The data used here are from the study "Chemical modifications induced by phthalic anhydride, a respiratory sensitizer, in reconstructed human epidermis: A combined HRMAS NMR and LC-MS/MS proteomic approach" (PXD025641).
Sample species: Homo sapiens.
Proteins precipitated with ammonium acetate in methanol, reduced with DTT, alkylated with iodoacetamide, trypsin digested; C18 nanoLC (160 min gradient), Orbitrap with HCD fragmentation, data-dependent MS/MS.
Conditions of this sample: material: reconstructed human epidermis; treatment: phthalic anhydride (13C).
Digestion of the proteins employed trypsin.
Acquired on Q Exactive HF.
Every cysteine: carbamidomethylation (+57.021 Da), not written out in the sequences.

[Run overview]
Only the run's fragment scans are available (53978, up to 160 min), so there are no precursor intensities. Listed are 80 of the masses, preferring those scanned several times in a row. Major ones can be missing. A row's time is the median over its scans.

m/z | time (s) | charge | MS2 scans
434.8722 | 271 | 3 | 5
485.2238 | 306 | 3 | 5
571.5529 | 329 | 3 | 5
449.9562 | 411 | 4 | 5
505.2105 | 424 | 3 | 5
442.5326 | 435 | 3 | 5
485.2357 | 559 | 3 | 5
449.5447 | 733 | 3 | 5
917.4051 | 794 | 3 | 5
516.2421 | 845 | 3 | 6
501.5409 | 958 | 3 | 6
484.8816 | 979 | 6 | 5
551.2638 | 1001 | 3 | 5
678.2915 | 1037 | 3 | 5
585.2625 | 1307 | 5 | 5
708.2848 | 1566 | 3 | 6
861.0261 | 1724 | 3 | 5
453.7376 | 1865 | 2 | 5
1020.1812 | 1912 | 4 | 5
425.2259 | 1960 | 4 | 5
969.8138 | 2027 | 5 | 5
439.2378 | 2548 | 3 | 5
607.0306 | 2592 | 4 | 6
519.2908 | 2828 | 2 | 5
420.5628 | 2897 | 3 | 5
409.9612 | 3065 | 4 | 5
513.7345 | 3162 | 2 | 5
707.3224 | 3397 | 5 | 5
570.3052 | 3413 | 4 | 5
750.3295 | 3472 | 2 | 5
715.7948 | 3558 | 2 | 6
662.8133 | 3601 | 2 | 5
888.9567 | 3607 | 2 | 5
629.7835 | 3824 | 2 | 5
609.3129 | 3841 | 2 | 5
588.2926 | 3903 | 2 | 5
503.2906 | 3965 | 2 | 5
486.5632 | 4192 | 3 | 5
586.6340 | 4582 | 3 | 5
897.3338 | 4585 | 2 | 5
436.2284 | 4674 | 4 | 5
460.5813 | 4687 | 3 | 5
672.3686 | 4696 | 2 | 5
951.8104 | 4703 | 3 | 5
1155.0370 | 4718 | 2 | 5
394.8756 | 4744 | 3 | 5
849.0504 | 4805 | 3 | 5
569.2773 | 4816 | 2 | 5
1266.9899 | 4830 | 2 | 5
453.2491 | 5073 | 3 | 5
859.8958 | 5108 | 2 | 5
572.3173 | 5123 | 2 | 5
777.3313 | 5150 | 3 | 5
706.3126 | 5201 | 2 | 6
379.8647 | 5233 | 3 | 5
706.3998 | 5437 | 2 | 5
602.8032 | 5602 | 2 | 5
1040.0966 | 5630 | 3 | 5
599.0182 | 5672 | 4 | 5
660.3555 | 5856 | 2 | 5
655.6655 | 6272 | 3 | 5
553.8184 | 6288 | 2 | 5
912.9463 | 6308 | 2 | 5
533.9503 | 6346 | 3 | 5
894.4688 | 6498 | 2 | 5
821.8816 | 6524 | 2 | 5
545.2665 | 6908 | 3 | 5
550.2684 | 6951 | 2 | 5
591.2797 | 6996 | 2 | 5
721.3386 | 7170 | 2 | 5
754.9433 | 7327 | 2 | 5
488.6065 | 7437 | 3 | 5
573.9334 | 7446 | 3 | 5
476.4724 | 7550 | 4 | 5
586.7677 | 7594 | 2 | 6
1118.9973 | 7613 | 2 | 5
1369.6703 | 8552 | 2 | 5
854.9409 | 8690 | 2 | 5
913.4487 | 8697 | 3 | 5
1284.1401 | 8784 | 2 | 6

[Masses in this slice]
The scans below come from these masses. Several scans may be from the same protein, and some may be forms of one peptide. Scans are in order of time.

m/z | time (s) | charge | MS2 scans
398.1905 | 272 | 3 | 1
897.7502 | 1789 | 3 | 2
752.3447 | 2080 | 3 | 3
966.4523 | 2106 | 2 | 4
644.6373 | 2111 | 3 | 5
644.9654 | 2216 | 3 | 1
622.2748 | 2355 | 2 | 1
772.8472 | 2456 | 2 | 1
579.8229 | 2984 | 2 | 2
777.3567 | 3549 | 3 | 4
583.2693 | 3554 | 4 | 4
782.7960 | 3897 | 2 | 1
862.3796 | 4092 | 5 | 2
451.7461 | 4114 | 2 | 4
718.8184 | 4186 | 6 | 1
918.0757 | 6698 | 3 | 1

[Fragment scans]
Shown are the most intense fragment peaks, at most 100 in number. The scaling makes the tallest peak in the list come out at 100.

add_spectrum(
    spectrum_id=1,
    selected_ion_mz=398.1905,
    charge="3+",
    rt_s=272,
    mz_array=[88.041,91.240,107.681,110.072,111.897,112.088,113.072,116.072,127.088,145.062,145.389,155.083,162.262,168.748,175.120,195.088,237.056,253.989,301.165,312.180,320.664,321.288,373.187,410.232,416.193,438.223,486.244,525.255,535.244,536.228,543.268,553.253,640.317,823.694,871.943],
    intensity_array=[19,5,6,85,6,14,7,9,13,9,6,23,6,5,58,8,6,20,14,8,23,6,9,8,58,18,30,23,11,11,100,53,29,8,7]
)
Interpretation: DGSRHPGSSHR [0.98]
Fragment annotation:
175.120	y1
312.180	y2
486.244	y4
543.268	y5
640.317	y6
320.664	y6^2+
416.193	b4
553.253	b5
525.255	y5-H2O
535.244	b5-H2O
536.228	b5-NH3
88.041	a1
145.062	a2
127.088	PG-CO internal
155.083	PG internal
301.165	GSR internal
438.223	GSRH internal
110.072	Imm-H
112.088	Imm-R-NH3

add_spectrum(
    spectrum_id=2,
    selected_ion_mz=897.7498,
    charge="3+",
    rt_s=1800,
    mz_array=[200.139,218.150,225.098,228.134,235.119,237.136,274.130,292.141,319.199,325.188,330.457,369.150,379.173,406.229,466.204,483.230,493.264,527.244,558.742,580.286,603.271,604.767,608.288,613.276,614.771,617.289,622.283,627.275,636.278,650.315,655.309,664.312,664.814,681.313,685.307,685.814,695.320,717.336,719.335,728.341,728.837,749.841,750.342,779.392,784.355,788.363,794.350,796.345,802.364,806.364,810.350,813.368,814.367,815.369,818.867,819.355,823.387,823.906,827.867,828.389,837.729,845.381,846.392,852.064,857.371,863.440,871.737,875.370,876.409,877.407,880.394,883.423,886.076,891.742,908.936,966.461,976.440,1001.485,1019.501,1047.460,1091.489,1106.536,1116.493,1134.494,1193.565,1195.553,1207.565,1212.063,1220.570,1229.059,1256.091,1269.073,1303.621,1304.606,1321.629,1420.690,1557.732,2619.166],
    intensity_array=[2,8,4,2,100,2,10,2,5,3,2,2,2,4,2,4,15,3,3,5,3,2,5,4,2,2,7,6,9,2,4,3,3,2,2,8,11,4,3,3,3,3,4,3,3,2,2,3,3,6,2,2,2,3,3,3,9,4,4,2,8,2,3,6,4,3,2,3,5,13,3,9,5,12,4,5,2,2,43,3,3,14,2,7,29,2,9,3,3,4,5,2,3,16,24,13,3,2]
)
Interpretation: HPGSSHR[Deamidated]DTASHVQSSPVQSDSSTAK [0.90]
Fragment annotation:
218.150	y2
319.199	y3
406.229	y4
493.264	y5
608.288	y6
695.320	y7
823.387	y8
1019.501	y10
1106.536	y11
1193.565	y12
1321.629	y13
1420.690	y14
1557.732	y15
779.392	y15^2+
908.936	y18^2+
966.461	y19^2+
1229.059	y24^2+
852.064	y25^3+
235.119	b2
292.141	b3
379.173	b4
466.204	b5
603.271	b6
875.370	b8
1047.460	b10
1134.494	b11
636.278	b12^2+
685.814	b13^2+
749.841	b14^2+
200.139	y2-H2O
806.364	y8-NH3
1001.485	y10-H2O
1303.621	y13-H2O
1304.606	y13-NH3
1220.570	y24-NH3^2+
1269.073	y25-NH3^2+
274.130	b3-H2O
857.371	b8-H2O
1116.493	b11-H2O
558.742	b11-H2O^2+
627.275	b12-H2O^2+
784.355	b15-H2O^2+
827.867	b16-H2O^2+
876.409	b17-H2O^2+
1091.489	b21-NH3^2+
891.742	p-H2O^3+
225.098	SH internal
228.134	VQ internal
237.136	HV internal
325.188	PVQ internal
369.150	GSSH internal
527.244	PVQSD internal
750.342	b14^2+ M+1

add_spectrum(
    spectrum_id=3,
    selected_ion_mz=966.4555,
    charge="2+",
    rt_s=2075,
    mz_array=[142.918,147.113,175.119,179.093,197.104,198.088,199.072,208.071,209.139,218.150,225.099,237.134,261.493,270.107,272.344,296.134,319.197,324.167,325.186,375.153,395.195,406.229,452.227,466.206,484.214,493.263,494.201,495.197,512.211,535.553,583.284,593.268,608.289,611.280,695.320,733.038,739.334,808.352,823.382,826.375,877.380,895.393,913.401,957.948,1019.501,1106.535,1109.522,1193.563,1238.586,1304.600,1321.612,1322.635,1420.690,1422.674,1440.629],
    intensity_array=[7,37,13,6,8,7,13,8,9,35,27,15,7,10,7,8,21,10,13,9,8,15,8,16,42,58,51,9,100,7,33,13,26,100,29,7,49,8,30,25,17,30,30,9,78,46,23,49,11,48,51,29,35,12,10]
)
Against scan 2, this peptide measures about 759.33 Da lighter. Recurring here: scan 2's y6, y7, y8, y10, y11, y12, y13 and y14. Moved by the same mass: that scan's b11 to 375.153 (b4 here).
Interpretation: DTASHVQSSPVQSDSSTAK [0.99]
Fragment annotation:
147.113	y1
218.150	y2
319.197	y3
406.229	y4
493.263	y5
608.289	y6
695.320	y7
823.382	y8
1019.501	y10
1106.535	y11
1193.563	y12
1321.612	y13
1420.690	y14
375.153	b4
512.211	b5
611.280	b6
739.334	b7
826.375	b8
913.401	b9
1109.522	b11
1304.600	y13-NH3
199.072	b2-H2O
270.107	b3-H2O
494.201	b5-H2O
593.268	b6-H2O
808.352	b8-H2O
895.393	b9-H2O
484.214	a5
583.284	a6
957.948	p-NH3^2+
197.104	SH-CO internal
209.139	HV-CO internal
225.099	SH internal
237.134	HV internal
296.134	ASH internal
324.167	SHV internal
325.186	PVQ internal
452.227	SHVQ internal

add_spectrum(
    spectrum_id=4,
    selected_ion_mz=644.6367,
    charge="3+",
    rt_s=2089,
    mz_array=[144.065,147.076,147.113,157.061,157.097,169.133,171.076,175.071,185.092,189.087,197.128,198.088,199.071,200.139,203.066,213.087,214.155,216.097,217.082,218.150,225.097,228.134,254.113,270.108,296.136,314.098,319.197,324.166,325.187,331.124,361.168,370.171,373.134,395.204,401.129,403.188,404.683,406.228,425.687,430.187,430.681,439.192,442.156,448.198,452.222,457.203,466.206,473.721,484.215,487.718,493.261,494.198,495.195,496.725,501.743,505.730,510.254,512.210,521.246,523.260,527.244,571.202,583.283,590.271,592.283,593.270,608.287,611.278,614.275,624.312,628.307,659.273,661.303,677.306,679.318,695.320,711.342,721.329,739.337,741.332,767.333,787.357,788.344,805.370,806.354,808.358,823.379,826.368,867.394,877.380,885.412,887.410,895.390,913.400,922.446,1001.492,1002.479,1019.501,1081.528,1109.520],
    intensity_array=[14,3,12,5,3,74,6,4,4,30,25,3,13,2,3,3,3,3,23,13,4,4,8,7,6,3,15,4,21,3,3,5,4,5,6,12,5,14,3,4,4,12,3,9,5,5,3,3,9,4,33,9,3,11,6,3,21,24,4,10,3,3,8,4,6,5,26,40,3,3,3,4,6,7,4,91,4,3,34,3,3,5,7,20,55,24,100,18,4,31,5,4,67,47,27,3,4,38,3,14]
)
The same neutral mass as scan 3, at another charge and at about the same time. The peaks in common include scan 3's y2, y3, y4, y5, y6, y7, y8 and y10.
Interpretation: DTASHVQSSPVQSDSSTAK [0.99]
Fragment annotation:
147.113	y1
218.150	y2
319.197	y3
406.228	y4
493.261	y5
608.287	y6
695.320	y7
823.379	y8
922.446	y9
1019.501	y10
510.254	y10^2+
217.082	b2
512.210	b5
611.278	b6
739.337	b7
370.171	b7^2+
826.368	b8
913.400	b9
457.203	b9^2+
505.730	b10^2+
1109.520	b11
200.139	y2-H2O
296.136	y6-NH3^2+
677.306	y7-H2O
805.370	y8-H2O
806.354	y8-NH3
403.188	y8-H2O^2+
1001.492	y10-H2O
1002.479	y10-NH3
501.743	y10-NH3^2+
199.071	b2-H2O
270.108	b3-H2O
494.198	b5-H2O
593.270	b6-H2O
721.329	b7-H2O
361.168	b7-H2O^2+
808.358	b8-H2O
404.683	b8-H2O^2+
895.390	b9-H2O
448.198	b9-H2O^2+
496.725	b10-H2O^2+
189.087	a2
484.215	a5
583.283	a6
711.342	a7
1081.528	a11
147.076	SS-CO internal
157.061	SS-H2O internal
157.097	SP-CO internal
169.133	PV-CO internal
175.071	SS internal
185.092	SP internal
197.128	PV internal
198.088	QS-H2O internal
203.066	SD internal
216.097	QS internal
225.097	SH internal
228.134	VQ internal
324.166	SHV internal
325.187	PVQ internal
331.124	QSD internal
395.204	ASHV internal
452.222	SHVQ internal
527.244	PVQSD internal
614.275	PVQSDS internal

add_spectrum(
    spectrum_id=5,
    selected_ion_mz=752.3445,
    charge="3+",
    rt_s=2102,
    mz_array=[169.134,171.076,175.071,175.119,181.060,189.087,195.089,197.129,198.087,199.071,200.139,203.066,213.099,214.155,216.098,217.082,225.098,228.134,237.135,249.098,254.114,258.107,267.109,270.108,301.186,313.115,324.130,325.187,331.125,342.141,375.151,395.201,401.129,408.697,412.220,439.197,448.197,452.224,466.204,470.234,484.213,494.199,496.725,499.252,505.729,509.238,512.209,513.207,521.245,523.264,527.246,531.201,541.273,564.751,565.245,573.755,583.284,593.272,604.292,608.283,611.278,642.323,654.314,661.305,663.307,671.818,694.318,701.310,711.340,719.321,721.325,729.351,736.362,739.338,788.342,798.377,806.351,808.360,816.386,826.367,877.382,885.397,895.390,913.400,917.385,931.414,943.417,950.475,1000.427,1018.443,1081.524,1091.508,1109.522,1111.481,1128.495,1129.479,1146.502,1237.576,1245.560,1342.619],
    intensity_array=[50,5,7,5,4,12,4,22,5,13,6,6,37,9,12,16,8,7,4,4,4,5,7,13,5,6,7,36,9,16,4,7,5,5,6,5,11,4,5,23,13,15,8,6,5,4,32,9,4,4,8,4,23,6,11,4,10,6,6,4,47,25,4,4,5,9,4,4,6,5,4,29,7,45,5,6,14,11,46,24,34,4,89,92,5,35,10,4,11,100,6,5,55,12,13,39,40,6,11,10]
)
Relative to scan 3, this peptide measures about 323.12 Da heavier. The peaks in common include that scan's b4, b5, b6, b7, b8, b9 and b11. Moved by the same mass: that scan's y1 to 470.234 (y4 here), y2 to 541.273 (y5 here), y3 to 642.323 (y6 here), y4 to 729.351 (y7 here), y5 to 816.386 (y8 here).
Interpretation: DTASHVQSSPVQSDSSTAKEHG [0.99]
Fragment annotation:
213.099	y2
342.141	y3
470.234	y4
541.273	y5
642.323	y6
729.351	y7
816.386	y8
408.697	y8^2+
931.414	y9
466.204	y9^2+
1018.443	y10
1146.502	y11
573.755	y11^2+
1245.560	y12
1342.619	y13
671.818	y13^2+
217.082	b2
375.151	b4
512.209	b5
611.278	b6
739.338	b7
826.367	b8
913.400	b9
505.729	b10^2+
1109.522	b11
1237.576	b12
195.089	y2-H2O
324.130	y3-H2O
452.224	y4-H2O
523.264	y5-H2O
711.340	y7-H2O
798.377	y8-H2O
1000.427	y10-H2O
1128.495	y11-H2O
1129.479	y11-NH3
564.751	y11-H2O^2+
565.245	y11-NH3^2+
663.307	y13-NH3^2+
199.071	b2-H2O
270.108	b3-H2O
494.199	b5-H2O
593.272	b6-H2O
721.325	b7-H2O
808.360	b8-H2O
895.390	b9-H2O
448.197	b9-H2O^2+
496.725	b10-H2O^2+
1091.508	b11-H2O
189.087	a2
484.213	a5
583.284	a6
1081.524	a11
169.134	PV-CO internal
175.071	SS internal
197.129	PV internal
198.087	QS-H2O internal
200.139	AK internal
203.066	SD internal
216.098	QS internal
225.098	SH internal
228.134	VQ internal
237.135	HV internal
249.098	EH-H2O internal
267.109	EH internal
301.186	TAK internal
313.115	QSD-H2O internal
325.187	PVQ internal
331.125	QSD internal
395.201	KEH internal
412.220	SPVQ internal
527.246	PVQSD internal

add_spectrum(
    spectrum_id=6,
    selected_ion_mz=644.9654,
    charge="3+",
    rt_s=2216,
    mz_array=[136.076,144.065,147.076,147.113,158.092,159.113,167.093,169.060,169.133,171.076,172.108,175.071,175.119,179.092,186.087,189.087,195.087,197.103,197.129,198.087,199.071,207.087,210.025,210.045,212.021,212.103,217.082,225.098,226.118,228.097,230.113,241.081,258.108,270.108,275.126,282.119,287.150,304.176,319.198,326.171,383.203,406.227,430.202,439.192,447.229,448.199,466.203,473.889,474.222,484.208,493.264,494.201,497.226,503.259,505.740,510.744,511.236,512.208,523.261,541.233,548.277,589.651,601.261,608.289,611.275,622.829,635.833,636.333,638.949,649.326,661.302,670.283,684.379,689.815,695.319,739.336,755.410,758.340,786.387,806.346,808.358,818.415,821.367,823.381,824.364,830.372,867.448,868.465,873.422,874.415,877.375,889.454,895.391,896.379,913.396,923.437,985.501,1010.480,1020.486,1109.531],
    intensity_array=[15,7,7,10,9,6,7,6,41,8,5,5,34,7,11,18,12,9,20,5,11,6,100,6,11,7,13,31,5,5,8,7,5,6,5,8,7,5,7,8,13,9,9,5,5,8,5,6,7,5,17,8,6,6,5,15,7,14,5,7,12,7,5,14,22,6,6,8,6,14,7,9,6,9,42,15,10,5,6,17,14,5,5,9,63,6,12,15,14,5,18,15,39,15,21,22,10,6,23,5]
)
Compared with scan 3, the neutral mass is about 0.98 Da heavier. Recurring here: scan 3's b9, b11, y1, y3, y4, y5, y6 and y7. Moved by the same mass: scan 3's y8 to 824.364, y10 to 1020.486.
Interpretation: DTASHVQSSPVQ[Deamidated]SDSSTAK [0.99]
Fragment annotation:
147.113	y1
319.198	y3
406.227	y4
493.264	y5
608.289	y6
695.319	y7
824.364	y8
923.437	y9
1020.486	y10
510.744	y10^2+
823.381	y16^2+
217.082	b2
512.208	b5
611.275	b6
739.336	b7
913.396	b9
505.740	b10^2+
1109.531	b11
806.346	y8-H2O
199.071	b2-H2O
270.108	b3-H2O
494.201	b5-H2O
808.358	b8-H2O
895.391	b9-H2O
896.379	b9-NH3
448.199	b9-H2O^2+
497.226	b10-NH3^2+
189.087	a2
638.949	p-H2O^3+
326.171	PVQ[Deamidated] internal

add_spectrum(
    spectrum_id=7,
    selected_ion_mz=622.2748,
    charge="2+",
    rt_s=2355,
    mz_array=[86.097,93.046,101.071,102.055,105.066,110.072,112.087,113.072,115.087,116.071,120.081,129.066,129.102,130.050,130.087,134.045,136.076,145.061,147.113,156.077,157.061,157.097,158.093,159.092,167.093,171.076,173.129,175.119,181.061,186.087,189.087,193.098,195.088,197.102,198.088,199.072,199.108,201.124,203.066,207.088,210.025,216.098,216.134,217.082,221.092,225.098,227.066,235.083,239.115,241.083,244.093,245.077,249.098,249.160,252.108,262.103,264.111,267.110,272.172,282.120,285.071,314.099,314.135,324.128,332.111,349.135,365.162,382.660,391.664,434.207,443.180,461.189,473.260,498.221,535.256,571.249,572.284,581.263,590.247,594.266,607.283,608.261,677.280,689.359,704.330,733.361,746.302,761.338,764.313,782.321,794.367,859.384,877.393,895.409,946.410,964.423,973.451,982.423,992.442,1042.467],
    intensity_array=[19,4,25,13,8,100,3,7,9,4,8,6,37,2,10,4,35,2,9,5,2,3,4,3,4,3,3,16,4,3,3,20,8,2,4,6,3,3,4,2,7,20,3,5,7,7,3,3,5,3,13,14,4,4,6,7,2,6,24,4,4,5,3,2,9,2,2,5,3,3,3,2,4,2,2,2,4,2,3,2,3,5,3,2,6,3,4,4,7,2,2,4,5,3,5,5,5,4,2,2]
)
Interpretation: EHGHFSSLSQD [0.99]
Fragment annotation:
134.045	y1
262.103	y2
349.135	y3
267.110	b2
324.128	b3
461.189	b4
608.261	b5
782.321	b7
391.664	b7^2+
895.409	b8
982.423	b9
244.093	y2-H2O
245.077	y2-NH3
332.111	y3-NH3
249.098	b2-H2O
443.180	b4-H2O
590.247	b5-H2O
677.280	b6-H2O
764.313	b7-H2O
382.660	b7-H2O^2+
877.393	b8-H2O
964.423	b9-H2O
102.055	a1
239.115	a2
86.097	Imm-L/I
101.071	Imm-Q
110.072	Imm-H
120.081	Imm-F

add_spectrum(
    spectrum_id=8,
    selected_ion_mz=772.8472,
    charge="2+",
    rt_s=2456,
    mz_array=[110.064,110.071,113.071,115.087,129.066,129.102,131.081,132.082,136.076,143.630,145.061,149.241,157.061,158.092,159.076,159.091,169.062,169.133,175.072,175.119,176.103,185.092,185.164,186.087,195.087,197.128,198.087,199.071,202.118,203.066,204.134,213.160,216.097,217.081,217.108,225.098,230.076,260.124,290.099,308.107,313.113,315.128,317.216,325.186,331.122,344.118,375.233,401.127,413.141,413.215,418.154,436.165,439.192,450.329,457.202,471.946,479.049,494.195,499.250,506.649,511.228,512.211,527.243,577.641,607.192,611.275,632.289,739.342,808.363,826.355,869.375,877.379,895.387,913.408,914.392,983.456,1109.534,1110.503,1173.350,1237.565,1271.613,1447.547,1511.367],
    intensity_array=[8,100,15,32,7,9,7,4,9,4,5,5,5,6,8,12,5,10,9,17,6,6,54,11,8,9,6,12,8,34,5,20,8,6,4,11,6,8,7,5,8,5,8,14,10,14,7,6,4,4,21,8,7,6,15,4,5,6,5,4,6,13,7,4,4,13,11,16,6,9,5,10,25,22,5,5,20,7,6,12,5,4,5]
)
Compared with scan 4, this peptide measures about 387.21 Da lighter. Shared peaks include that scan's b2, b5, b6, b7, b8, b9, b9^2+ and b11. Shifted by that mass: scan 4's y7 to 308.107 (y3 here), y8 to 436.165 (y4 here), y10 to 632.289 (y6 here).
Interpretation: DTASHVQSSPVQSDS [0.99]
Fragment annotation:
308.107	y3
436.165	y4
632.289	y6
217.081	b2
512.211	b5
611.275	b6
739.342	b7
826.355	b8
913.408	b9
457.202	b9^2+
1109.534	b11
1237.565	b12
203.066	y2-H2O
290.099	y3-H2O
418.154	y4-H2O
199.071	b2-H2O
494.195	b5-H2O
808.363	b8-H2O
895.387	b9-H2O
260.124	a3
131.081	AS-CO internal
157.061	SS-H2O internal
159.076	AS internal
169.133	PV-CO internal
175.072	SS internal
185.092	SP internal
197.128	PV internal
198.087	QS-H2O internal
216.097	QS internal
225.098	SH internal
313.113	QSD-H2O internal
325.186	PVQ internal
331.122	QSD internal
527.243	PVQSD internal
110.071	Imm-H

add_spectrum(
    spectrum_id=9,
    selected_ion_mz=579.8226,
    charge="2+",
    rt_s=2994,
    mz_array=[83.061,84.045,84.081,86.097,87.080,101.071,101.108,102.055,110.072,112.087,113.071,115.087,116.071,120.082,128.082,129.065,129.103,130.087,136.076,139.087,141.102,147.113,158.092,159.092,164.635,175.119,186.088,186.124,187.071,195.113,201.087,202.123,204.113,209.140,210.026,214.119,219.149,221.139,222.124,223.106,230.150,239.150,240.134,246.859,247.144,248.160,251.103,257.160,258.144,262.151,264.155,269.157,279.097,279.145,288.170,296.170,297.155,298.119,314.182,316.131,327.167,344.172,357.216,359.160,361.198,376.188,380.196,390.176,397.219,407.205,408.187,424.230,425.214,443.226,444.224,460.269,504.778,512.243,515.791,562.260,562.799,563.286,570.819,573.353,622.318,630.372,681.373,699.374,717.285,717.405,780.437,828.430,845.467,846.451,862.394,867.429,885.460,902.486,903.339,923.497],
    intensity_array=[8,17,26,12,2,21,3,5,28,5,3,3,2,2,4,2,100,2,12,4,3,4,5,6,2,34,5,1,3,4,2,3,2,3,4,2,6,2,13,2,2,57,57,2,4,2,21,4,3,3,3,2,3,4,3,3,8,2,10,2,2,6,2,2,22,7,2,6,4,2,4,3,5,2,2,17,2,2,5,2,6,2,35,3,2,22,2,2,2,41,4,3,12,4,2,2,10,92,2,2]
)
Interpretation: QKGQSGLVWR [0.99]
Fragment annotation:
175.119	y1
361.198	y2
460.269	y3
573.353	y4
630.372	y5
717.405	y6
845.467	y7
902.486	y8
515.791	y9^2+
257.160	b2
314.182	b3
699.374	b7
158.092	y1-NH3
344.172	y2-NH3
828.430	y7-NH3
885.460	y8-NH3
443.226	y8-NH3^2+
239.150	b2-H2O
240.134	b2-NH3
296.170	b3-H2O
297.155	b3-NH3
424.230	b4-H2O
425.214	b4-NH3
512.243	b5-NH3
681.373	b7-H2O
780.437	b8-H2O
101.071	a1
570.819	p-H2O^2+
186.088	GQ internal
186.124	KG internal
258.144	SGL internal
357.216	SGLV internal
84.045	Imm-Q-NH3
84.081	Imm-K-NH3
86.097	Imm-L/I
101.108	Imm-K
112.087	Imm-R-NH3
159.092	Imm-W

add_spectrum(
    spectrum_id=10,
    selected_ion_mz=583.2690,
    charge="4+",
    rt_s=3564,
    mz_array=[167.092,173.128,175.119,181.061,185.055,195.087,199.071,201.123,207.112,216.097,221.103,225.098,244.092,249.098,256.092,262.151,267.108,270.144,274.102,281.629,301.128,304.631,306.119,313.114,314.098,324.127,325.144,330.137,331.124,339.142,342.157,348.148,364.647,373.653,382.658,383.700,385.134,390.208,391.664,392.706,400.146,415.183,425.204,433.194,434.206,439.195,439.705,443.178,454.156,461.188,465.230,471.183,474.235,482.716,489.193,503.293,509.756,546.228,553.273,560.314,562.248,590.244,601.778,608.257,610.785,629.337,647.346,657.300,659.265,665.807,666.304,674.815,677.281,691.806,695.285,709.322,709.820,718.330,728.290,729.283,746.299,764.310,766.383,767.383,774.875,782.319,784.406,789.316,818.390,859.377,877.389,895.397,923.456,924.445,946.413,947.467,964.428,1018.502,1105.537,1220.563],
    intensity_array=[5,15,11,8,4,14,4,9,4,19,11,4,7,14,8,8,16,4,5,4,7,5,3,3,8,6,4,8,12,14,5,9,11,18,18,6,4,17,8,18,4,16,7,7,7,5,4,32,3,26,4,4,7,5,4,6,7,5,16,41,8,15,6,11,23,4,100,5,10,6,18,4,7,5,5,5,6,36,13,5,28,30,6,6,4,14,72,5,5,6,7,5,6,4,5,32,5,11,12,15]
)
Compared with scan 7, the neutral mass is about 1086.51 Da heavier. Shared peaks include that scan's b2, b3, b4, b5, b7, b7^2+ and b8. Shifted by that mass: that scan's y1 to 1220.563 (y11 here).
Interpretation: EHGHFSSLSQDSAYHSGIQSR [0.99]
Fragment annotation:
175.119	y1
262.151	y2
390.208	y3
503.293	y4
560.314	y5
647.346	y6
784.406	y7
392.706	y7^2+
947.467	y8
474.235	y8^2+
1018.502	y9
509.756	y9^2+
1105.537	y10
553.273	y10^2+
1220.563	y11
610.785	y11^2+
674.815	y12^2+
718.330	y13^2+
774.875	y14^2+
818.390	y15^2+
267.108	b2
324.127	b3
461.188	b4
608.257	b5
304.631	b5^2+
695.285	b6
348.148	b6^2+
782.319	b7
391.664	b7^2+
895.397	b8
629.337	y6-H2O
767.383	y7-NH3
383.700	y7-H2O^2+
465.230	y8-H2O^2+
601.778	y11-H2O^2+
665.807	y12-H2O^2+
666.304	y12-NH3^2+
709.322	y13-H2O^2+
709.820	y13-NH3^2+
249.098	b2-H2O
306.119	b3-H2O
443.178	b4-H2O
590.244	b5-H2O
677.281	b6-H2O
339.142	b6-H2O^2+
764.310	b7-H2O
382.658	b7-H2O^2+
877.389	b8-H2O
964.428	b9-H2O
482.716	b9-H2O^2+
433.194	a4
167.092	HG-CO internal
173.128	SL-CO internal
195.087	HG internal
201.123	SL internal
216.097	SQ internal
225.098	HS internal
244.092	QD internal
256.092	DSA-H2O internal
274.102	DSA internal
301.128	YH internal
313.114	SQD-H2O internal
331.124	SQD internal
342.157	GHF internal

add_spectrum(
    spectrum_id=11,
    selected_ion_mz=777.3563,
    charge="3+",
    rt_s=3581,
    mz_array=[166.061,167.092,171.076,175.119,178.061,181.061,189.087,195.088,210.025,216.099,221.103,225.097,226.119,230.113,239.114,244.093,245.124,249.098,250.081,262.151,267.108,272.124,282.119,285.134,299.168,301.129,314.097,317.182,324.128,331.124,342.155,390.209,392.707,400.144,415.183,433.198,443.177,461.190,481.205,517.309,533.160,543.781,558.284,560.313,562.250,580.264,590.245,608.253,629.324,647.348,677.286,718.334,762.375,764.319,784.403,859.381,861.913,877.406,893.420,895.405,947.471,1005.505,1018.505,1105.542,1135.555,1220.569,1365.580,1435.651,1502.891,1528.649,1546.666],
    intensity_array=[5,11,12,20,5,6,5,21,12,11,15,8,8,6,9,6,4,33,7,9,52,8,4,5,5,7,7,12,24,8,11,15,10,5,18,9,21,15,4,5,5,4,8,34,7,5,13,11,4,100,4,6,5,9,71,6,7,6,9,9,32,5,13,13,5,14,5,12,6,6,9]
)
Same neutral mass as scan 10, at another charge and at about the same time. The peaks in common include scan 10's y6, y7, y7^2+, y8, y9, y10, y11 and y13^2+.
Interpretation: EHGHFSSLSQDSAYHSGIQSR [0.99]
Fragment annotation:
175.119	y1
262.151	y2
390.209	y3
560.313	y5
647.348	y6
784.403	y7
392.707	y7^2+
947.471	y8
1018.505	y9
1105.542	y10
1220.569	y11
1435.651	y13
718.334	y13^2+
861.913	y16^2+
267.108	b2
324.128	b3
461.190	b4
608.253	b5
895.405	b8
1546.666	b14
245.124	y2-NH3
249.098	b2-H2O
443.177	b4-H2O
590.245	b5-H2O
677.286	b6-H2O
764.319	b7-H2O
877.406	b8-H2O
1365.580	b13-H2O
1528.649	b14-H2O
239.114	a2
580.264	a5
167.092	HG-CO internal
195.088	HG internal
216.099	SQ internal
225.097	HS internal
244.093	QD internal
282.119	HSG internal
285.134	HF internal
301.129	YH internal
331.124	SQD internal
342.155	GHF internal

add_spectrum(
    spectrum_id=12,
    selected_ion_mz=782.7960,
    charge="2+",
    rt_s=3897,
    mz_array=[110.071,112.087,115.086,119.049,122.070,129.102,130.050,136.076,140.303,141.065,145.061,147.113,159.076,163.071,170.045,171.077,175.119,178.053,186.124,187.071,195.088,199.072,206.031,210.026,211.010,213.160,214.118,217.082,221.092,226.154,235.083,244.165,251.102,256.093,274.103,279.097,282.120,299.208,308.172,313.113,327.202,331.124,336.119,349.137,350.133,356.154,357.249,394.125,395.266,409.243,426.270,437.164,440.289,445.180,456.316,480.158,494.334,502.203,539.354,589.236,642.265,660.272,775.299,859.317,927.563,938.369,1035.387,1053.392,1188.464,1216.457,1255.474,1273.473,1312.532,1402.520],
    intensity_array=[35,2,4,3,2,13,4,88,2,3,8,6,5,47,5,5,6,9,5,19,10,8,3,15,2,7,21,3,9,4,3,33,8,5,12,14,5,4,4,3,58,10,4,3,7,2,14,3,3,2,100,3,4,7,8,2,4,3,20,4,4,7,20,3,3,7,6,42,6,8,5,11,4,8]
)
Interpretation: HGSYGSADYDYGESG [0.99]
Fragment annotation:
163.071	y2
349.137	y4
195.088	b2
282.120	b3
445.180	b4
502.203	b5
589.236	b6
660.272	b7
775.299	b8
938.369	b9
1053.392	b10
1216.457	b11
1273.473	b12
1402.520	b13
145.061	y2-H2O
274.103	y3-H2O
331.124	y4-H2O
642.265	b7-H2O
1035.387	b10-H2O
1255.474	b12-H2O
1188.464	a11
141.065	SA-H2O internal
159.076	SA internal
187.071	AD internal
199.072	ES-H2O internal
217.082	ES internal
221.092	YG internal
251.102	SY internal
279.097	DY internal
336.119	DYG internal
350.133	ADY internal
394.125	DYD internal
437.164	SADY internal
110.071	Imm-H
136.076	Imm-Y

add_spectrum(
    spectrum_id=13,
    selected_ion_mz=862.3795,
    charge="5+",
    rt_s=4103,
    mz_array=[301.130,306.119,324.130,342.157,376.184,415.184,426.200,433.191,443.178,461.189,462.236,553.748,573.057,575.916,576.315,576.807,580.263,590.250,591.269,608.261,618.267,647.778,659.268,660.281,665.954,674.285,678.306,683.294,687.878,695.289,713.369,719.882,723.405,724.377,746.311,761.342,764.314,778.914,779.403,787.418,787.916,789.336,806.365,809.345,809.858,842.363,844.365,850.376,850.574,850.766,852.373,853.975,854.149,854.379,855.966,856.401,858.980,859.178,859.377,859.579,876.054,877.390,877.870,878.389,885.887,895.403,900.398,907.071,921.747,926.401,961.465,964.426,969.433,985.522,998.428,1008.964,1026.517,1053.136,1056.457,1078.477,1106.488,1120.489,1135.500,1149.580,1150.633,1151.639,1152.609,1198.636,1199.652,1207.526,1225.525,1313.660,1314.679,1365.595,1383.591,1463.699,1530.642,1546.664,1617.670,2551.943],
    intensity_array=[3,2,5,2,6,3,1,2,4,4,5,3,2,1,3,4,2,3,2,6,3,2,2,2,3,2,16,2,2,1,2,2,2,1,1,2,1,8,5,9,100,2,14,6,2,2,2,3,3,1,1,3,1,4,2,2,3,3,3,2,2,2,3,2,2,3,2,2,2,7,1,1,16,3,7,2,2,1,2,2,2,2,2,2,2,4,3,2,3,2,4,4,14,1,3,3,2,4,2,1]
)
Interpretation: EHGHFSSLSQDSAYHSGIQSRGSPHSSSSYHYQSEGTER picked at isotope +1 [0.85]; EHGHFSSLSQDSAYHSGIQ[Deamidated]SRGSPHSSSSYHYQSEGTER [0.15]
Fragment annotation for the first candidate:
462.236	y4
591.269	y5
678.306	y6
806.365	y7
969.433	y8
1106.488	y9
553.748	y9^2+
1530.642	y13
1617.670	y14
809.345	y14^2+
877.870	y15^2+
926.401	y16^2+
998.428	y18^2+
665.954	y18^3+
324.130	b3
461.189	b4
608.261	b5
695.289	b6
895.403	b8
1225.525	b11
1383.591	b13
1546.664	b14
842.363	b15^2+
885.887	b16^2+
1078.477	b20^2+
789.336	y7-NH3
306.119	b3-H2O
443.178	b4-H2O
590.250	b5-H2O
764.314	b7-H2O
877.390	b8-H2O
964.426	b9-H2O
1207.526	b11-H2O
647.778	b12-H2O^2+
1365.595	b13-H2O
683.294	b13-H2O^2+
580.263	a5
342.157	GHF internal
878.389	b8-H2O M+1

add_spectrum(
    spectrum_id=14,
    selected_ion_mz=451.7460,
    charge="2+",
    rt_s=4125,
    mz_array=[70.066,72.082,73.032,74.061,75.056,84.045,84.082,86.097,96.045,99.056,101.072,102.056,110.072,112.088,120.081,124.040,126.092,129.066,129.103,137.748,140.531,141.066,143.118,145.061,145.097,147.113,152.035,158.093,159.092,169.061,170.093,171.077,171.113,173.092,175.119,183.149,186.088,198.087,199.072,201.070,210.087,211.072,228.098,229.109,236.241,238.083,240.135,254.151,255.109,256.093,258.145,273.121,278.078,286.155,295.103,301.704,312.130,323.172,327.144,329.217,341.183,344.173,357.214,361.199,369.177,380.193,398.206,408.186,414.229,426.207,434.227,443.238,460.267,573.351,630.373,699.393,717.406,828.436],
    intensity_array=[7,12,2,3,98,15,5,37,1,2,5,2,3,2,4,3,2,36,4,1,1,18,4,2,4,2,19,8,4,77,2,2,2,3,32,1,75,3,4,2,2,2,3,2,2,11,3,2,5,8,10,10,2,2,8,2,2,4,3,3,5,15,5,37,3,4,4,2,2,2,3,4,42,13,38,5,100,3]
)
Against scan 9, the neutral mass is about 256.15 Da lighter. Shared peaks include that scan's y1, y2, y3, y4, y5 and y6.
Interpretation: GQSGLVWR [0.99]
Fragment annotation:
175.119	y1
361.199	y2
460.267	y3
573.351	y4
630.373	y5
717.406	y6
186.088	b2
273.121	b3
344.173	y2-NH3
699.393	y6-H2O
828.436	y7-NH3
414.229	y7-H2O^2+
169.061	b2-NH3
255.109	b3-H2O
256.093	b3-NH3
312.130	b4-H2O
158.093	a2
443.238	p-NH3^2+
143.118	GL-CO internal
145.061	SG internal
171.113	GL internal
240.135	SGL-H2O internal
258.145	SGL internal
286.155	VW internal
357.214	SGLV internal
72.082	Imm-V
84.045	Imm-Q-NH3
86.097	Imm-L/I
101.072	Imm-Q
112.088	Imm-R-NH3
159.092	Imm-W

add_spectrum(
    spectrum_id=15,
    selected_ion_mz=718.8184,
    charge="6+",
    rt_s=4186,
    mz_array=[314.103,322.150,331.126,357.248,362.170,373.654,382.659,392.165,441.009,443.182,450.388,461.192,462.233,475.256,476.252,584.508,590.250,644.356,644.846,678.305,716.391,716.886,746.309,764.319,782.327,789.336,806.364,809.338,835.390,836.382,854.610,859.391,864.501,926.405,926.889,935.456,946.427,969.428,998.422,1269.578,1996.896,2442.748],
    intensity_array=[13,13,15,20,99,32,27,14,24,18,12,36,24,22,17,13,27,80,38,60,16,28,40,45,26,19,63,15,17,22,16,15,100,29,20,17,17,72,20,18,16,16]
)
Interpretation: EHGHFSSLSQDSAYHSGIQSRGSPHSSSSYHYQSEGTER picked at isotope +1 [0.45]; EHGHFSSLSQDSAYHSGIQ[Deamidated]SRGSPHSSSSYHYQSEGTER [0.10]
Fragment annotation for the first candidate:
462.233	y4
678.305	y6
806.364	y7
969.428	y8
809.338	y14^2+
926.405	y16^2+
998.422	y18^2+
461.192	b4
782.327	b7
789.336	y7-NH3
443.182	b4-H2O
590.250	b5-H2O
764.319	b7-H2O
382.659	b7-H2O^2+
322.150	SPH internal
331.126	SQD internal

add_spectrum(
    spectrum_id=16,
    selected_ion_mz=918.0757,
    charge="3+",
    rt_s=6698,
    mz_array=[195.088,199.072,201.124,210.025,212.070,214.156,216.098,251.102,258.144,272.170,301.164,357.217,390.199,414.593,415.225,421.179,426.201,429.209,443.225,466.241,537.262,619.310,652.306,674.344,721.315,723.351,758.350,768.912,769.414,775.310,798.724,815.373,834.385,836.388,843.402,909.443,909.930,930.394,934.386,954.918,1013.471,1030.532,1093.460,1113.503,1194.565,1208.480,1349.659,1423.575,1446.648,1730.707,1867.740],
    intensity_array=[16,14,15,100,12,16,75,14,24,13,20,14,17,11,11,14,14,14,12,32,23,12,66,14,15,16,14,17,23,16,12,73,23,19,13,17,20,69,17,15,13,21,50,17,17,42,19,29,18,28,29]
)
Interpretation: GQSGLVWRHGSYGSADYDYGESGFR picked at isotope +1 [0.90]
Fragment annotation:
466.241	y4
652.306	y6
815.373	y7
930.394	y8
1093.460	y9
1208.480	y10
1423.575	y13
1730.707	y16
1867.740	y17
934.386	y17^2+
443.225	b5
426.201	b5-NH3
216.098	GSA internal
258.144	SGL internal

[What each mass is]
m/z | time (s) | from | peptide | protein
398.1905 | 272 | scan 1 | DGSRHPGSSHR | FLG
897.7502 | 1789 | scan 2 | HPGSSHR[Deamidated]DTASHVQSSPVQSDSSTAK | FLG
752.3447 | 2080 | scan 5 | DTASHVQSSPVQSDSSTAKEHG | FLG
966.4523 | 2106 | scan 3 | DTASHVQSSPVQSDSSTAK | FLG
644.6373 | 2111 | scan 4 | DTASHVQSSPVQSDSSTAK | FLG
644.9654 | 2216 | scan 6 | DTASHVQSSPVQ[Deamidated]SDSSTAK | FLG
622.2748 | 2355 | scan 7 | EHGHFSSLSQD | FLG
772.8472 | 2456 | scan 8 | DTASHVQSSPVQSDS | FLG
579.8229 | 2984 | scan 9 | QKGQSGLVWR | FLG
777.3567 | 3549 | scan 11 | EHGHFSSLSQDSAYHSGIQSR | FLG
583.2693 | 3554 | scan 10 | EHGHFSSLSQDSAYHSGIQSR | FLG
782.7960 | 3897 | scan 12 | HGSYGSADYDYGESG | FLG
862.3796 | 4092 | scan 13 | EHGHFSSLSQDSAYHSGIQSRGSPHSSSSYHYQSEGTER picked at isotope +1 | FLG
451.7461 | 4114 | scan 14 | GQSGLVWR | FLG
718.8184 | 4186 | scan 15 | EHGHFSSLSQDSAYHSGIQSRGSPHSSSSYHYQSEGTER picked at isotope +1 (only a guess) | FLG, if the peptide is right
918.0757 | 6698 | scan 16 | GQSGLVWRHGSYGSADYDYGESGFR picked at isotope +1 | FLG

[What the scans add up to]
- Scans 1, 2, 3, 4, 5, 6, 7, 8, 9, 10, 11, 12, 13, 14 and 16: 12 peptides of Filaggrin (FLG, P20930). These scans cover residues 3897-3992 of its 4061 residues. Scan 15 may belong here too.